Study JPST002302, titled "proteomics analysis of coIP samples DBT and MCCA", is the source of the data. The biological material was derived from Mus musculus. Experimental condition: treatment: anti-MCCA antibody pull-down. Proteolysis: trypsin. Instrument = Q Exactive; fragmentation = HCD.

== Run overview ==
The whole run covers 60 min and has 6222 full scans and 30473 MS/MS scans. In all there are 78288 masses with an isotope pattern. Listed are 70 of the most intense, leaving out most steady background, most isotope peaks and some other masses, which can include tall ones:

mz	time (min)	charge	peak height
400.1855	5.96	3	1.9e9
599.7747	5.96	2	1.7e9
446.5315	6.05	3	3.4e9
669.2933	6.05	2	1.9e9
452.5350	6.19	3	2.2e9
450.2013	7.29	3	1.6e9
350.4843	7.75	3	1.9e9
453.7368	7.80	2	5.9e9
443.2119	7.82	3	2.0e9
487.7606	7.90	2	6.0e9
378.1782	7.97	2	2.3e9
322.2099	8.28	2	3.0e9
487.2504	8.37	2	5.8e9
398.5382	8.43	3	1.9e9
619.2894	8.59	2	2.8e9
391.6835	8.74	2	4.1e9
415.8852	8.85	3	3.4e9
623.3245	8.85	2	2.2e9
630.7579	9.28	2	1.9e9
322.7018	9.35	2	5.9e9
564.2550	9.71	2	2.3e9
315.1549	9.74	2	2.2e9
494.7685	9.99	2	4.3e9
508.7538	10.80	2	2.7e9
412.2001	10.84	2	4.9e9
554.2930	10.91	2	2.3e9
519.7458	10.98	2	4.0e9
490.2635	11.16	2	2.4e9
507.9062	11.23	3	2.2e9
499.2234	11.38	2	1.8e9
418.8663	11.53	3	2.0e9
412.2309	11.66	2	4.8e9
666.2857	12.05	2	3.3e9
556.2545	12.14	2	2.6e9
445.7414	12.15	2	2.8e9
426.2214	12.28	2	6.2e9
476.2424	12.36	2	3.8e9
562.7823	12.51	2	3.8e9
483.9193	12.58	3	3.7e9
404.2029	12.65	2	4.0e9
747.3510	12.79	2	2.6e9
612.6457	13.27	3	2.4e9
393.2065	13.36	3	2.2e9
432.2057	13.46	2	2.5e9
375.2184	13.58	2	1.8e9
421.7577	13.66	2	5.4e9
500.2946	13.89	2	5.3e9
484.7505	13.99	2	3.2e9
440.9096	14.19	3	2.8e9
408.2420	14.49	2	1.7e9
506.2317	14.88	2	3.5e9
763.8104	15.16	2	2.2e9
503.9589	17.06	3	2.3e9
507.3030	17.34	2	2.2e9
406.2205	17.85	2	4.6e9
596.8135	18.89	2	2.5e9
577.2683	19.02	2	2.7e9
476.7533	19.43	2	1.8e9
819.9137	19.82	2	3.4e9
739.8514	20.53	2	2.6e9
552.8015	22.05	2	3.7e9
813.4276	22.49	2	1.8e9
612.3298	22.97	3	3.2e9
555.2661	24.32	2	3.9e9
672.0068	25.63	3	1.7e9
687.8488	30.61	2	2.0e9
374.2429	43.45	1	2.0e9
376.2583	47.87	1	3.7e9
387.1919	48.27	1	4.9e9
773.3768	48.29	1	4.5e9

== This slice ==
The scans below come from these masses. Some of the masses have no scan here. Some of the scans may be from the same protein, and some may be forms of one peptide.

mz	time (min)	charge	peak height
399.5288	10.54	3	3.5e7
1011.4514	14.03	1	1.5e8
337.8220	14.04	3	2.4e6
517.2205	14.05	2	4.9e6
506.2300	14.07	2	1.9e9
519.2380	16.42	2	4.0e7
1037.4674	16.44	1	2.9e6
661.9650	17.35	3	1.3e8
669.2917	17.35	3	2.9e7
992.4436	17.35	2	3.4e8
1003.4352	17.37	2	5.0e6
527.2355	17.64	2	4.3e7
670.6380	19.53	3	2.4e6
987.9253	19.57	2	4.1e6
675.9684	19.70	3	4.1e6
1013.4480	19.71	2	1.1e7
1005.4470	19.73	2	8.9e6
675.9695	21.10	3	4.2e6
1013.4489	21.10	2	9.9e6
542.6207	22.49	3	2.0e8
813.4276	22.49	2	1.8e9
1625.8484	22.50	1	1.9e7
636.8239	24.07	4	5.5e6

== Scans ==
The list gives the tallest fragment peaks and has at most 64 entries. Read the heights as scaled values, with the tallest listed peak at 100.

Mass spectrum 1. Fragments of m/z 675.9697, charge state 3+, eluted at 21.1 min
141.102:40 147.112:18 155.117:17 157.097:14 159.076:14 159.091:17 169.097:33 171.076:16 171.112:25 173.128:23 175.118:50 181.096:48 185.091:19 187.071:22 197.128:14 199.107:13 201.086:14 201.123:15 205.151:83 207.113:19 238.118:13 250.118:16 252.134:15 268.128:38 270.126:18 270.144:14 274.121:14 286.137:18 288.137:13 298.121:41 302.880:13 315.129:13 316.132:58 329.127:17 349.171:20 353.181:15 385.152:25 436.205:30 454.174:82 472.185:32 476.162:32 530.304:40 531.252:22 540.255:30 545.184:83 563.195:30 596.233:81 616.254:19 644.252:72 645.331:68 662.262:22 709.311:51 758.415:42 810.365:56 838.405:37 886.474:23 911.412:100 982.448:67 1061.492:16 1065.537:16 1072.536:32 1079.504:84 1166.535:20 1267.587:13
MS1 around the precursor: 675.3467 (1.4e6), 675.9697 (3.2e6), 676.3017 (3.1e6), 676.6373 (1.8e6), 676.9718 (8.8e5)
Peptide: (+42.01)-LC(+57.02)C(+57.02)SVPTSPATTIC(+57.02)SSDK 0.85
Annotation: 141.102 = int PA-CO | 147.112 = y1 | 157.097 = int SP-CO | 169.097 = int PA | 171.112 = int PT-CO | 181.096 = int PT-H2O | 185.091 = int SP | 197.128 = int VP | 199.107 = int PT | 252.134 = int PAT-H2O | 268.128 = int PTS-H2O | 270.144 = int PAT | 274.121 = int IC(+57.02) | 286.137 = int PTS | 288.137 = a2 | 298.121 = b2-H2O | 316.132 = b2 | 349.171 = y3 | 436.205 = y4 | 476.162 = b3 | 531.252 = y10-H2O^2 | 540.255 = y10^2 | 545.184 = b4-H2O | 563.195 = b4 | 596.233 = y5 | 644.252 = b5-H2O | 662.262 = b5 | 709.311 = y6 | 810.365 = y7 | 911.412 = y8 | 982.448 = y9 | 1061.492 = y10-H2O | 1079.504 = y10 | 1166.535 = y11 | 1267.587 = y12

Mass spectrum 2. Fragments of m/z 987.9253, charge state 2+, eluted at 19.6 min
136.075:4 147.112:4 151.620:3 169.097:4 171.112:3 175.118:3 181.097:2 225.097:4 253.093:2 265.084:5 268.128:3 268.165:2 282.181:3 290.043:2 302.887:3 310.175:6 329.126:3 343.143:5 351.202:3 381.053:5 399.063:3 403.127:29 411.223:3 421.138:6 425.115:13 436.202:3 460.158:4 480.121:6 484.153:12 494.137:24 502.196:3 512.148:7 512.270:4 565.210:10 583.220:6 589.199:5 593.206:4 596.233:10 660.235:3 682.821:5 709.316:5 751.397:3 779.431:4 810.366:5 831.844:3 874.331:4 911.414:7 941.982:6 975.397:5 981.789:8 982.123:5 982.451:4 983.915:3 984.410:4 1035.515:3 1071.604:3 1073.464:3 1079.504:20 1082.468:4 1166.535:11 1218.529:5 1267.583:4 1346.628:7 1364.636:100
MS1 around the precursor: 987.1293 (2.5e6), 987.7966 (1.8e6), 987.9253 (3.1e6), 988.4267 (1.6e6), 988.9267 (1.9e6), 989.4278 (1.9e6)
Relative to scan 1, the neutral mass is about 51.05 Da lighter. Recurring here: scan 1's y5, y6, y7, y8, y9, y10, y11 and y12. Shifted by that mass: scan 1's b2 to 265.084, b3 to 425.115, b4 to 512.148.
Peptide: LC(+47.98)C(+57.02)SVPTSPATTIC(+57.02)SSDK 0.90
Annotation: 147.112 = y1 | 169.097 = int PA | 265.084 = b2 | 381.053 = int C(+47.98)C(+57.02)S-H2O | 399.063 = int C(+47.98)C(+57.02)S | 425.115 = b3 | 436.202 = y4 | 484.153 = a4 | 494.137 = b4-H2O | 512.148 = b4 | 593.206 = b5-H2O | 596.233 = y5 | 682.821 = y13^2 | 709.316 = y6 | 810.366 = y7 | 911.414 = y8 | 975.397 = b9-H2O | 982.451 = y9 | 1079.504 = y10 | 1166.535 = y11 | 1267.583 = y12 | 1346.628 = y13-H2O | 1364.636 = y13

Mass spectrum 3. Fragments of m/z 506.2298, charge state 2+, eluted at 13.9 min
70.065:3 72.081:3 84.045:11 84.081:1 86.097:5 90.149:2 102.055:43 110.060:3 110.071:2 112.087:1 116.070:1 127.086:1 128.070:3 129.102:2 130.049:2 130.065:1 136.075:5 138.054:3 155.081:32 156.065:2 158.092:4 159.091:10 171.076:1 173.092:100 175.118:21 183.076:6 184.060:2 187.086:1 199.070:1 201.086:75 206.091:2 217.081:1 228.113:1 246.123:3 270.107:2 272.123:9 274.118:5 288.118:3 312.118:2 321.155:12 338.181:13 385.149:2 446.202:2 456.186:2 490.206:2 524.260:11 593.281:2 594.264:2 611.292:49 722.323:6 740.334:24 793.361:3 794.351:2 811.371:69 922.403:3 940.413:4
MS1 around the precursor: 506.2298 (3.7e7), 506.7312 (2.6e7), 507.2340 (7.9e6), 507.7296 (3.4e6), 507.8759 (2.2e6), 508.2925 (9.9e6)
Peptide: AEAESWYR 0.99
Annotation: 84.045 = immonium E-H2O | 102.055 = immonium E | 112.087 = immonium R-NH3 | 136.075 = immonium Y | 158.092 = y1-NH3 | 159.091 = immonium W | 173.092 = a2 | 175.118 = y1 | 183.076 = b2-H2O | 199.070 = int ES-H2O | 201.086 = b2 | 217.081 = int ES | 246.123 = int SW-CO | 270.107 = int AES-H2O | 272.123 = b3 | 274.118 = int SW | 288.118 = int AES | 321.155 = y2-NH3 | 338.181 = y2 | 524.260 = y3 | 593.281 = y4-H2O | 594.264 = y4-NH3 | 611.292 = y4 | 722.323 = y5-H2O | 740.334 = y5 | 793.361 = y6-H2O | 794.351 = y6-NH3 | 811.371 = y6 | 922.403 = y7-H2O | 940.413 = y7

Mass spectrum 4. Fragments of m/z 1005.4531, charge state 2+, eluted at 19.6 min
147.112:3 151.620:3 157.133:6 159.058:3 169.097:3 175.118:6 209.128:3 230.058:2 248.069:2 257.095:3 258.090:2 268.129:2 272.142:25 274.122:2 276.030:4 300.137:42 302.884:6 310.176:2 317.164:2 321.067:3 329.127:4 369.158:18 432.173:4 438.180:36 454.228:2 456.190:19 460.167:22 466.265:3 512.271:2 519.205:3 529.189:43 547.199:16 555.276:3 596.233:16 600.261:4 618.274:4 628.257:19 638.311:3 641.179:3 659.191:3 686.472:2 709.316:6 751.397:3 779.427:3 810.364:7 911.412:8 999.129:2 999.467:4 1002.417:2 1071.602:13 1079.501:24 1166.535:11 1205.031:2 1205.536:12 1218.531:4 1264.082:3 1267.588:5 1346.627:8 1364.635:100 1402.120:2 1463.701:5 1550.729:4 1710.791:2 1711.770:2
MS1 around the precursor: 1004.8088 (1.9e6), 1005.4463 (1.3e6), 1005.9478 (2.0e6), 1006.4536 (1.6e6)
Relative to scan 1, this peptide measures about 16.00 Da lighter. Recurring here: that scan's y1, y5, y6, y7, y8, y10, y11 and y12. Moved by the same mass: that scan's b2 to 300.137, b3 to 460.167, b4 to 547.199.
Peptide: (+26.02)-LC(+57.02)C(+57.02)SVPTSPATTIC(+57.02)SSDK 0.90
Annotation: 147.112 = y1 | 169.097 = int PA | 230.058 = int C(+57.02)S-H2O | 248.069 = int C(+57.02)S | 272.142 = a2 | 274.122 = int IC(+57.02) | 300.137 = b2 | 321.067 = int C(+57.02)C(+57.02) | 432.173 = a3 | 454.228 = int PTSPA | 460.167 = b3 | 519.205 = a4 | 529.189 = b4-H2O | 547.199 = b4 | 555.276 = int PTSPAT | 596.233 = y5 | 628.257 = b5-H2O | 709.316 = y6 | 810.364 = y7 | 911.412 = y8 | 1079.501 = y10 | 1166.535 = y11 | 1267.588 = y12 | 1346.627 = y13-H2O | 1364.635 = y13 | 1463.701 = y14 | 1550.729 = y15

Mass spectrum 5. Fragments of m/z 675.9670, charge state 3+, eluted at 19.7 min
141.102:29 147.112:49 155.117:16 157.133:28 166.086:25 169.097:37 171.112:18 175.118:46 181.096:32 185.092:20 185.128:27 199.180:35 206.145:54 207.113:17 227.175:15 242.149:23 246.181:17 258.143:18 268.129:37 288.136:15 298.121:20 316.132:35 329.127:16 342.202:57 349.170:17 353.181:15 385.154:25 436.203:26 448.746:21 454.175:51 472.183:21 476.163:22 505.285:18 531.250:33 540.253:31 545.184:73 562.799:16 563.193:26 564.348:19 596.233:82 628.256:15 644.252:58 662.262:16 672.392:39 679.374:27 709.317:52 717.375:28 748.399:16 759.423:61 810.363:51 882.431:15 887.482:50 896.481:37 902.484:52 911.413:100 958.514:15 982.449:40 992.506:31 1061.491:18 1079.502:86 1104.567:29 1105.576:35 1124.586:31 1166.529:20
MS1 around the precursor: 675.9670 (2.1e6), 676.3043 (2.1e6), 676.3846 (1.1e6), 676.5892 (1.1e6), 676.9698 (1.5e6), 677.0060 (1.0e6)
Same precursor as scan 1. Shared peaks include that scan's y5, y6, y7, y8, y9, y10, y10^2 and y11.
Peptide: (+42.01)-LC(+57.02)C(+57.02)SVPTSPATTIC(+57.02)SSDK 0.90
Annotation: 141.102 = int PA-CO | 147.112 = y1 | 166.086 = y3-H2O^2 | 169.097 = int PA | 185.092 = int SP | 288.136 = a2 | 298.121 = b2-H2O | 316.132 = b2 | 349.170 = y3 | 436.203 = y4 | 476.163 = b3 | 531.250 = y10-H2O^2 | 540.253 = y10^2 | 545.184 = b4-H2O | 563.193 = b4 | 596.233 = y5 | 644.252 = b5-H2O | 662.262 = b5 | 709.317 = y6 | 810.363 = y7 | 911.413 = y8 | 982.449 = y9 | 1061.491 = y10-H2O | 1079.502 = y10 | 1166.529 = y11

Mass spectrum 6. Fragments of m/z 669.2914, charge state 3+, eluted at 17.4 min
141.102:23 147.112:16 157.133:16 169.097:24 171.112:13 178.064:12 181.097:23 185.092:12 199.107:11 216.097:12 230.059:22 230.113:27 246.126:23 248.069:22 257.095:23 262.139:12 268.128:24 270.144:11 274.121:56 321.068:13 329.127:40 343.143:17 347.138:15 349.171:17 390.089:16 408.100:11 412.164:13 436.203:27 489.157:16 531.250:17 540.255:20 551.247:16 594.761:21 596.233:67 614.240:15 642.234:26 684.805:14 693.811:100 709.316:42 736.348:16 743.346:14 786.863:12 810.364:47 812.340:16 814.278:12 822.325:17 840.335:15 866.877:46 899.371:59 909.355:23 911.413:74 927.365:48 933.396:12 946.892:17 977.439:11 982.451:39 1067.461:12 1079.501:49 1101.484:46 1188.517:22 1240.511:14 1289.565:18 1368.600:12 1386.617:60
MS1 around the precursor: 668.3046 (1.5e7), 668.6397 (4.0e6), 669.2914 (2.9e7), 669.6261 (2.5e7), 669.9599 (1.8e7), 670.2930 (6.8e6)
Peptide: not identified

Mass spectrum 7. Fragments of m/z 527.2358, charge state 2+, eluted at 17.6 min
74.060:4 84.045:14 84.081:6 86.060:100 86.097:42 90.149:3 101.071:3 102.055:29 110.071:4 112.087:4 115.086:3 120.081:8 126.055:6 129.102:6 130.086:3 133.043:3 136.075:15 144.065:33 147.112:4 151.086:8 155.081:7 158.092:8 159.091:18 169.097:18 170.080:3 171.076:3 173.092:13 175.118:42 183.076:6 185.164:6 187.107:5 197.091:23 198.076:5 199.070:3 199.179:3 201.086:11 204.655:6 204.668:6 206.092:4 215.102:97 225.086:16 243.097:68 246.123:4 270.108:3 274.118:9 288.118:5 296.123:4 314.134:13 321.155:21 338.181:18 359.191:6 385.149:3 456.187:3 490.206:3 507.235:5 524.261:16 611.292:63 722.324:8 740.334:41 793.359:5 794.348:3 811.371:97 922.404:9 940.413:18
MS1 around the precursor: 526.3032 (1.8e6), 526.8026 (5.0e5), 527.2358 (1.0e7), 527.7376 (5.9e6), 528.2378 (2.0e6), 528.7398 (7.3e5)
Compared with scan 3, the neutral mass is about 42.01 Da heavier. Shared peaks include that scan's y1, y2, y3, y4, y5, y6 and y7. Shifted by that mass: scan 3's b2 to 243.097, b3 to 314.134.
Peptide: (+42.01)-AEAESWYR 0.80
Annotation: 84.045 = immonium E-H2O | 86.060 = a1 | 102.055 = immonium E | 112.087 = immonium R-NH3 | 136.075 = immonium Y | 158.092 = y1-NH3 | 159.091 = immonium W | 173.092 = int EA-CO | 175.118 = y1 | 183.076 = int EA-H2O | 201.086 = int EA | 215.102 = a2 | 225.086 = b2-H2O | 243.097 = b2 | 246.123 = int SW-CO | 270.108 = int AES-H2O | 274.118 = int SW | 288.118 = int AES | 296.123 = b3-H2O | 314.134 = b3 | 321.155 = y2-NH3 | 338.181 = y2 | 507.235 = y3-NH3 | 524.261 = y3 | 611.292 = y4 | 722.324 = y5-H2O | 740.334 = y5 | 793.359 = y6-H2O | 794.348 = y6-NH3 | 811.371 = y6 | 922.404 = y7-H2O | 940.413 = y7

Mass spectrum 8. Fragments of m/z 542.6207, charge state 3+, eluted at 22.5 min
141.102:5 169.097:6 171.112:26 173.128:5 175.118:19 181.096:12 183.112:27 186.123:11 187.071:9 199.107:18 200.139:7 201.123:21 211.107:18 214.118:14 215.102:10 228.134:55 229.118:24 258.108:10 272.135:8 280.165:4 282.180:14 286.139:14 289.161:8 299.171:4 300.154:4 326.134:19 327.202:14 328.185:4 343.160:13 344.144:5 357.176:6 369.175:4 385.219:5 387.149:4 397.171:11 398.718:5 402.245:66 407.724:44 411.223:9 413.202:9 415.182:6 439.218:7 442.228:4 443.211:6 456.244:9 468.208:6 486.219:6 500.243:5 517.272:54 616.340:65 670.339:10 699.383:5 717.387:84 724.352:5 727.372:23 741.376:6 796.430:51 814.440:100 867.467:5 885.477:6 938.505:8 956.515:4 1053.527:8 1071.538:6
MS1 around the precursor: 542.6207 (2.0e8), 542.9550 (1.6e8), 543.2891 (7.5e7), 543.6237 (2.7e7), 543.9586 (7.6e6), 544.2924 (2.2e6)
Peptide: LNVEVDAAPTVDLNR 0.99
Annotation: 141.102 = int AP-CO | 169.097 = int AP | 171.112 = int PT-CO | 173.128 = int TV-CO | 175.118 = y1 | 181.096 = int PT-H2O | 183.112 = int TV-H2O | 186.123 = int NV-CO | 187.071 = int DA | 199.107 = int PT | 200.139 = a2 | 201.123 = int TV | 211.107 = b2-NH3 | 214.118 = int NV | 215.102 = int VD | 228.134 = b2 | 229.118 = int VE | 258.108 = int DAA | 272.135 = y2-NH3 | 286.139 = int VDA | 289.161 = y2 | 326.134 = int EVD-H2O | 327.202 = b3 | 328.185 = int VEV | 343.160 = int NVE | 344.144 = int EVD | 357.176 = int VDAA | 385.219 = y3-NH3 | 398.718 = y7-H2O^2 | 402.245 = y3 | 407.724 = y7^2 | 413.202 = int PTVD | 415.182 = int EVDA | 439.218 = b4-NH3 | 442.228 = int NVEV | 443.211 = int VEVD | 456.244 = b4 | 500.243 = y4-NH3 | 517.272 = y4 | 616.340 = y5 | 670.339 = b6 | 699.383 = y6-H2O | 717.387 = y6 | 724.352 = b7-NH3 | 741.376 = b7 | 796.430 = y7-H2O | 814.440 = y7 | 867.467 = y8-H2O | 885.477 = y8 | 938.505 = y9-H2O | 956.515 = y9 | 1053.527 = y10-H2O | 1071.538 = y10

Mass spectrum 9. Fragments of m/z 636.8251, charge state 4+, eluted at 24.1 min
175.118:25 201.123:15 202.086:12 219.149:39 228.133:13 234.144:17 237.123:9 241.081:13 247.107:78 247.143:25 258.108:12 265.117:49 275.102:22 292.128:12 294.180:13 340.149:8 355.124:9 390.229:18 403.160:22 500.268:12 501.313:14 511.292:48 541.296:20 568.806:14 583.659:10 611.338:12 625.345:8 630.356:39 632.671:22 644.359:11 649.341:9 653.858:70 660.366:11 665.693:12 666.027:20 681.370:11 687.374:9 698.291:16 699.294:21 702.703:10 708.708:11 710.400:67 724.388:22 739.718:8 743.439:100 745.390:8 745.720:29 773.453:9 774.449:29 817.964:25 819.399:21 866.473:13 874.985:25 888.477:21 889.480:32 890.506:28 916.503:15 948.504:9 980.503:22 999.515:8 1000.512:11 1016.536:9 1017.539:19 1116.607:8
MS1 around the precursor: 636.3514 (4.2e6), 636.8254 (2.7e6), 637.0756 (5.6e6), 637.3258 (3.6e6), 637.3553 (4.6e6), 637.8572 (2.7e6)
Peptide: EYQEVM(+15.99)NSKLGLDIEIATYRR 0.99
Annotation: 175.118 = y1 | 265.117 = a2 | 275.102 = b2-H2O | 390.229 = y6^2 | 403.160 = b3-H2O | 511.292 = y8^2 | 568.806 = y9^2 | 583.659 = y15^3 | 625.345 = y10^2 | 632.671 = y16^3 | 649.341 = y5-NH3 | 653.858 = y11^2 | 665.693 = y17^3 | 666.027 = y17^3+i | 708.708 = y18^3 | 710.400 = y12^2 | 774.449 = y13^2 | 817.964 = y14^2 | 866.473 = y15-NH3^2 | 874.985 = y15^2 | 916.503 = y16-CH4SO^2 | 948.504 = y16^2

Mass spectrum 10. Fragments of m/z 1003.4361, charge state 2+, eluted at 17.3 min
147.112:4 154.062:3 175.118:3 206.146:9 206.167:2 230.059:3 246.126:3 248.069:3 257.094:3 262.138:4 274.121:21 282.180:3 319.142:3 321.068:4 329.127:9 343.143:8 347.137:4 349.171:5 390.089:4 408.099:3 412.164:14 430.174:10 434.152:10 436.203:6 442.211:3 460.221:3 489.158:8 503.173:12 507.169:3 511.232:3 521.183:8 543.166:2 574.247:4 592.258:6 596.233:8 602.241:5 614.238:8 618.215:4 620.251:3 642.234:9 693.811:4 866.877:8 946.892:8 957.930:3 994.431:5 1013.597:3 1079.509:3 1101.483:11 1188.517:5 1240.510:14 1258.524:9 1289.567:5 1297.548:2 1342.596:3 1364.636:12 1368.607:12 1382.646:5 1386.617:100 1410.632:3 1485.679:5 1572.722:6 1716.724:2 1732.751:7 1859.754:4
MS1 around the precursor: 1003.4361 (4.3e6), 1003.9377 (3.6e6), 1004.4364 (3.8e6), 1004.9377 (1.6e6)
Peptide: unidentified

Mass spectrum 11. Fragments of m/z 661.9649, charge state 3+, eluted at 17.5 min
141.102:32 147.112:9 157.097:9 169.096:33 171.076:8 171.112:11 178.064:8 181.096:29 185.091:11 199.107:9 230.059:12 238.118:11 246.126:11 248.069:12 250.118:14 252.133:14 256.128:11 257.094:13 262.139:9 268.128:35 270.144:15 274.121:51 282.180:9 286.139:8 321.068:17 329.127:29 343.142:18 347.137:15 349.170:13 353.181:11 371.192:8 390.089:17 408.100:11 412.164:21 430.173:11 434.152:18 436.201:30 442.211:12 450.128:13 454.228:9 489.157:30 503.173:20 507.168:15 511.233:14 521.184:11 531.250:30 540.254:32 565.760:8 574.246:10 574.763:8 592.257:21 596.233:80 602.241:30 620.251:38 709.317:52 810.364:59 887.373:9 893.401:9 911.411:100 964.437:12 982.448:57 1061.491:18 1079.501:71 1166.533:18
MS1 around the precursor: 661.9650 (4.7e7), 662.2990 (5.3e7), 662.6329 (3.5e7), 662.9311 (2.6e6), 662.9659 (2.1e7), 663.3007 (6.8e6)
Against scan 2, this peptide measures about 9.04 Da heavier. Recurring here: scan 2's y4, y5, y6, y7, y8, y9, y10 and y11. Shifted by that mass: that scan's b2 to 274.121, b3 to 434.152, b4 to 521.184.
Peptide: LC(+57.02)C(+57.02)SVPTSPATTIC(+57.02)SSDK 0.99
Annotation: 141.102 = int PA-CO | 147.112 = y1 | 157.097 = int SP-CO | 169.096 = int PA | 171.112 = int PT-CO | 181.096 = int PT-H2O | 185.091 = int SP | 199.107 = int PT | 230.059 = int C(+57.02)S-H2O | 238.118 = int SPA-H2O | 246.126 = a2 | 248.069 = int C(+57.02)S | 252.133 = int PAT-H2O | 256.128 = int SPA | 262.139 = y2 | 268.128 = int PTS-H2O | 270.144 = int PAT | 274.121 = b2 | 286.139 = int PTS | 321.068 = int C(+57.02)C(+57.02) | 329.127 = int C(+57.02)SV-H2O | 347.137 = int C(+57.02)SV | 349.170 = y3 | 371.192 = int PATT | 390.089 = int C(+57.02)C(+57.02)S-H2O | 408.100 = int C(+57.02)C(+57.02)S | 434.152 = b3 | 436.201 = y4 | 450.128 = int C(+57.02)SSD | 454.228 = int PTSPA | 503.173 = b4-H2O | 507.168 = int C(+57.02)C(+57.02)SV | 521.184 = b4 | 531.250 = y10-H2O^2 | 540.254 = y10^2 | 574.763 = y11-H2O^2 | 592.257 = a5 | 596.233 = y5 | 602.241 = b5-H2O | 620.251 = b5 | 709.317 = y6 | 810.364 = y7 | 887.373 = b8-H2O | 893.401 = y8-H2O | 911.411 = y8 | 964.437 = y9-H2O | 982.448 = y9 | 1061.491 = y10-H2O | 1079.501 = y10 | 1166.533 = y11

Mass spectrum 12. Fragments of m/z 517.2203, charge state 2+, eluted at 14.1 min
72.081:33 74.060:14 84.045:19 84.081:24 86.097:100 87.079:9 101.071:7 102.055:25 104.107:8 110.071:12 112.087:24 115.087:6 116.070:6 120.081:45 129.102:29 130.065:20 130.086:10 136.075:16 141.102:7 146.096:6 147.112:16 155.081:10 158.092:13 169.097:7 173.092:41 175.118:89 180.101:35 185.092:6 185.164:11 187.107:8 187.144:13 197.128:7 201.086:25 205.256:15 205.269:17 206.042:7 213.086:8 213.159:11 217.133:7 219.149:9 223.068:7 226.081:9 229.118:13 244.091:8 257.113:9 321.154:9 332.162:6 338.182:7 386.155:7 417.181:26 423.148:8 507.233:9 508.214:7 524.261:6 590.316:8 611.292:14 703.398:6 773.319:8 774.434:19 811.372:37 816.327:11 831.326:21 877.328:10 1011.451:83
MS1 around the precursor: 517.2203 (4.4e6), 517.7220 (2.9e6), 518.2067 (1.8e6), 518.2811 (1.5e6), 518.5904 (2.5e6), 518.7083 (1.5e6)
Relative to scan 3, this peptide measures about 21.98 Da heavier. Shared peaks include scan 3's b2, y1, y2, y3 and y4.
Peptide: AEAESWYR plus a sodium ion in place of a proton (+21.982 Da), site not determined 0.90
Annotation: 84.045 = immonium E-H2O | 102.055 = immonium E | 112.087 = immonium R-NH3 | 136.075 = immonium Y | 158.092 = y1-NH3 | 173.092 = a2 | 175.118 = y1 | 201.086 = b2 | 321.154 = y2-NH3 | 338.182 = y2 | 417.181 = y6^2 | 423.148 = b4 | 507.233 = y3-NH3 | 508.214 = precursor-H2O^2 | 524.261 = y3 | 611.292 = y4 | 816.327 = y6-NH3

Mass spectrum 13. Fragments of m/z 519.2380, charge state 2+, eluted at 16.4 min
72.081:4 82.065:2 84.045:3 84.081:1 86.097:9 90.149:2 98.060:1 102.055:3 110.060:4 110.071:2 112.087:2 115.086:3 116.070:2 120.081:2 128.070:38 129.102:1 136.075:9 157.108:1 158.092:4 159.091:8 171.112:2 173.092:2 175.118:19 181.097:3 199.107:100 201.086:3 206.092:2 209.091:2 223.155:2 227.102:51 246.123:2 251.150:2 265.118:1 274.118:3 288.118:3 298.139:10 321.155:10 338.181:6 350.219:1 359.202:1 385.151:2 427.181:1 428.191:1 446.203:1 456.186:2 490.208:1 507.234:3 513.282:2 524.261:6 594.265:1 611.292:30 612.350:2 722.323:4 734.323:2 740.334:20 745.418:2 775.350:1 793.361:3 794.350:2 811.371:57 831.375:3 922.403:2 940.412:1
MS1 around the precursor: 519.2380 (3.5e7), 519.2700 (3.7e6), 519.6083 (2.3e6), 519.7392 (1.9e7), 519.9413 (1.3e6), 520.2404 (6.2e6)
Against scan 3, the neutral mass is about 26.02 Da heavier. Recurring here: scan 3's y1, y2, y3, y4, y5, y6 and y7. Moved by the same mass: scan 3's b2 to 227.102, b3 to 298.139.
Peptide: (+26.02)-AEAESWYR 0.85
Annotation: 84.045 = immonium E-H2O | 98.060 = b1 | 102.055 = immonium E | 112.087 = immonium R-NH3 | 136.075 = immonium Y | 157.108 = y1-H2O | 158.092 = y1-NH3 | 159.091 = immonium W | 173.092 = int EA-CO | 175.118 = y1 | 199.107 = a2 | 201.086 = int EA | 209.091 = b2-H2O | 227.102 = b2 | 246.123 = int SW-CO | 274.118 = int SW | 288.118 = int AES | 298.139 = b3 | 321.155 = y2-NH3 | 338.181 = y2 | 427.181 = b4 | 507.234 = y3-NH3 | 524.261 = y3 | 594.265 = y4-NH3 | 611.292 = y4 | 722.323 = y5-H2O | 740.334 = y5 | 793.361 = y6-H2O | 794.350 = y6-NH3 | 811.371 = y6 | 922.403 = y7-H2O | 940.412 = y7

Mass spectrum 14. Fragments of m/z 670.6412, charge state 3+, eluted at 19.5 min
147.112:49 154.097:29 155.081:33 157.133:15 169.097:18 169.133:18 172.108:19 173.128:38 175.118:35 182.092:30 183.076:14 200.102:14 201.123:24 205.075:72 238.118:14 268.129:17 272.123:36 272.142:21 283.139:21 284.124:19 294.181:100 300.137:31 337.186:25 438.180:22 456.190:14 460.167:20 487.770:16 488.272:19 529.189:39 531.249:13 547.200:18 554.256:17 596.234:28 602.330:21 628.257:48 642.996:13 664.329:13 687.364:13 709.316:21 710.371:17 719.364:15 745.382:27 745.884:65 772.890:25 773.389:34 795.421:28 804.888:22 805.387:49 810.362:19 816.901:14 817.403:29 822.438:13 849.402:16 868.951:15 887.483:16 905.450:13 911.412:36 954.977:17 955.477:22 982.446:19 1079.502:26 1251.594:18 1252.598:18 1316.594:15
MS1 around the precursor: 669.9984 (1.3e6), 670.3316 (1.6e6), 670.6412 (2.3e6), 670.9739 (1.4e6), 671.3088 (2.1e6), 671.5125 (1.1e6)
Same neutral mass as scan 4, at another charge and at about the same time. Shared peaks include that scan's b3, b4, y1, y5, y6, y7, y8 and y10.
Peptide: (+26.02)-LC(+57.02)C(+57.02)SVPTSPATTIC(+57.02)SSDK 0.90
Annotation: 147.112 = y1 | 272.142 = a2 | 300.137 = b2 | 460.167 = b3 | 529.189 = b4-H2O | 531.249 = y10-H2O^2 | 547.200 = b4 | 596.234 = y5 | 628.257 = b5-H2O | 709.316 = y6 | 810.362 = y7 | 911.412 = y8 | 982.446 = y9 | 1079.502 = y10

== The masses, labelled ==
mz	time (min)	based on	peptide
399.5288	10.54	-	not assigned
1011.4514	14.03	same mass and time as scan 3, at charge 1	AEAESWYR
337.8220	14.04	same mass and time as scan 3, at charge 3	AEAESWYR
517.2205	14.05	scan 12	AEAESWYR, carrying a sodium ion in place of a proton (+21.982 Da) at an undetermined site
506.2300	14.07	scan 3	AEAESWYR
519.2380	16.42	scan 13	(+26.02)-AEAESWYR
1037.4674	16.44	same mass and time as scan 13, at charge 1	(+26.02)-AEAESWYR
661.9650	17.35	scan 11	LC(+57.02)C(+57.02)SVPTSPATTIC(+57.02)SSDK
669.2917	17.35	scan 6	not assigned
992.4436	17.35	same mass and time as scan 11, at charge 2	LC(+57.02)C(+57.02)SVPTSPATTIC(+57.02)SSDK
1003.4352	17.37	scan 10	not assigned
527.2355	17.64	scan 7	(+42.01)-AEAESWYR (uncertain)
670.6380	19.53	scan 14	(+26.02)-LC(+57.02)C(+57.02)SVPTSPATTIC(+57.02)SSDK
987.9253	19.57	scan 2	LC(+47.98)C(+57.02)SVPTSPATTIC(+57.02)SSDK
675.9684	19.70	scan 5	(+42.01)-LC(+57.02)C(+57.02)SVPTSPATTIC(+57.02)SSDK
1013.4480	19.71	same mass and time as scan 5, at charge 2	(+42.01)-LC(+57.02)C(+57.02)SVPTSPATTIC(+57.02)SSDK
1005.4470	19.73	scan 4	(+26.02)-LC(+57.02)C(+57.02)SVPTSPATTIC(+57.02)SSDK
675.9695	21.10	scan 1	(+42.01)-LC(+57.02)C(+57.02)SVPTSPATTIC(+57.02)SSDK
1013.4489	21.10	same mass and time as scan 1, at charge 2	(+42.01)-LC(+57.02)C(+57.02)SVPTSPATTIC(+57.02)SSDK
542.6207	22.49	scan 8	LNVEVDAAPTVDLNR
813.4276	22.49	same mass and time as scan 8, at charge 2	LNVEVDAAPTVDLNR
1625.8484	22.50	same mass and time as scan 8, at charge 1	LNVEVDAAPTVDLNR
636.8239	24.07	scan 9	EYQEVM(+15.99)NSKLGLDIEIATYRR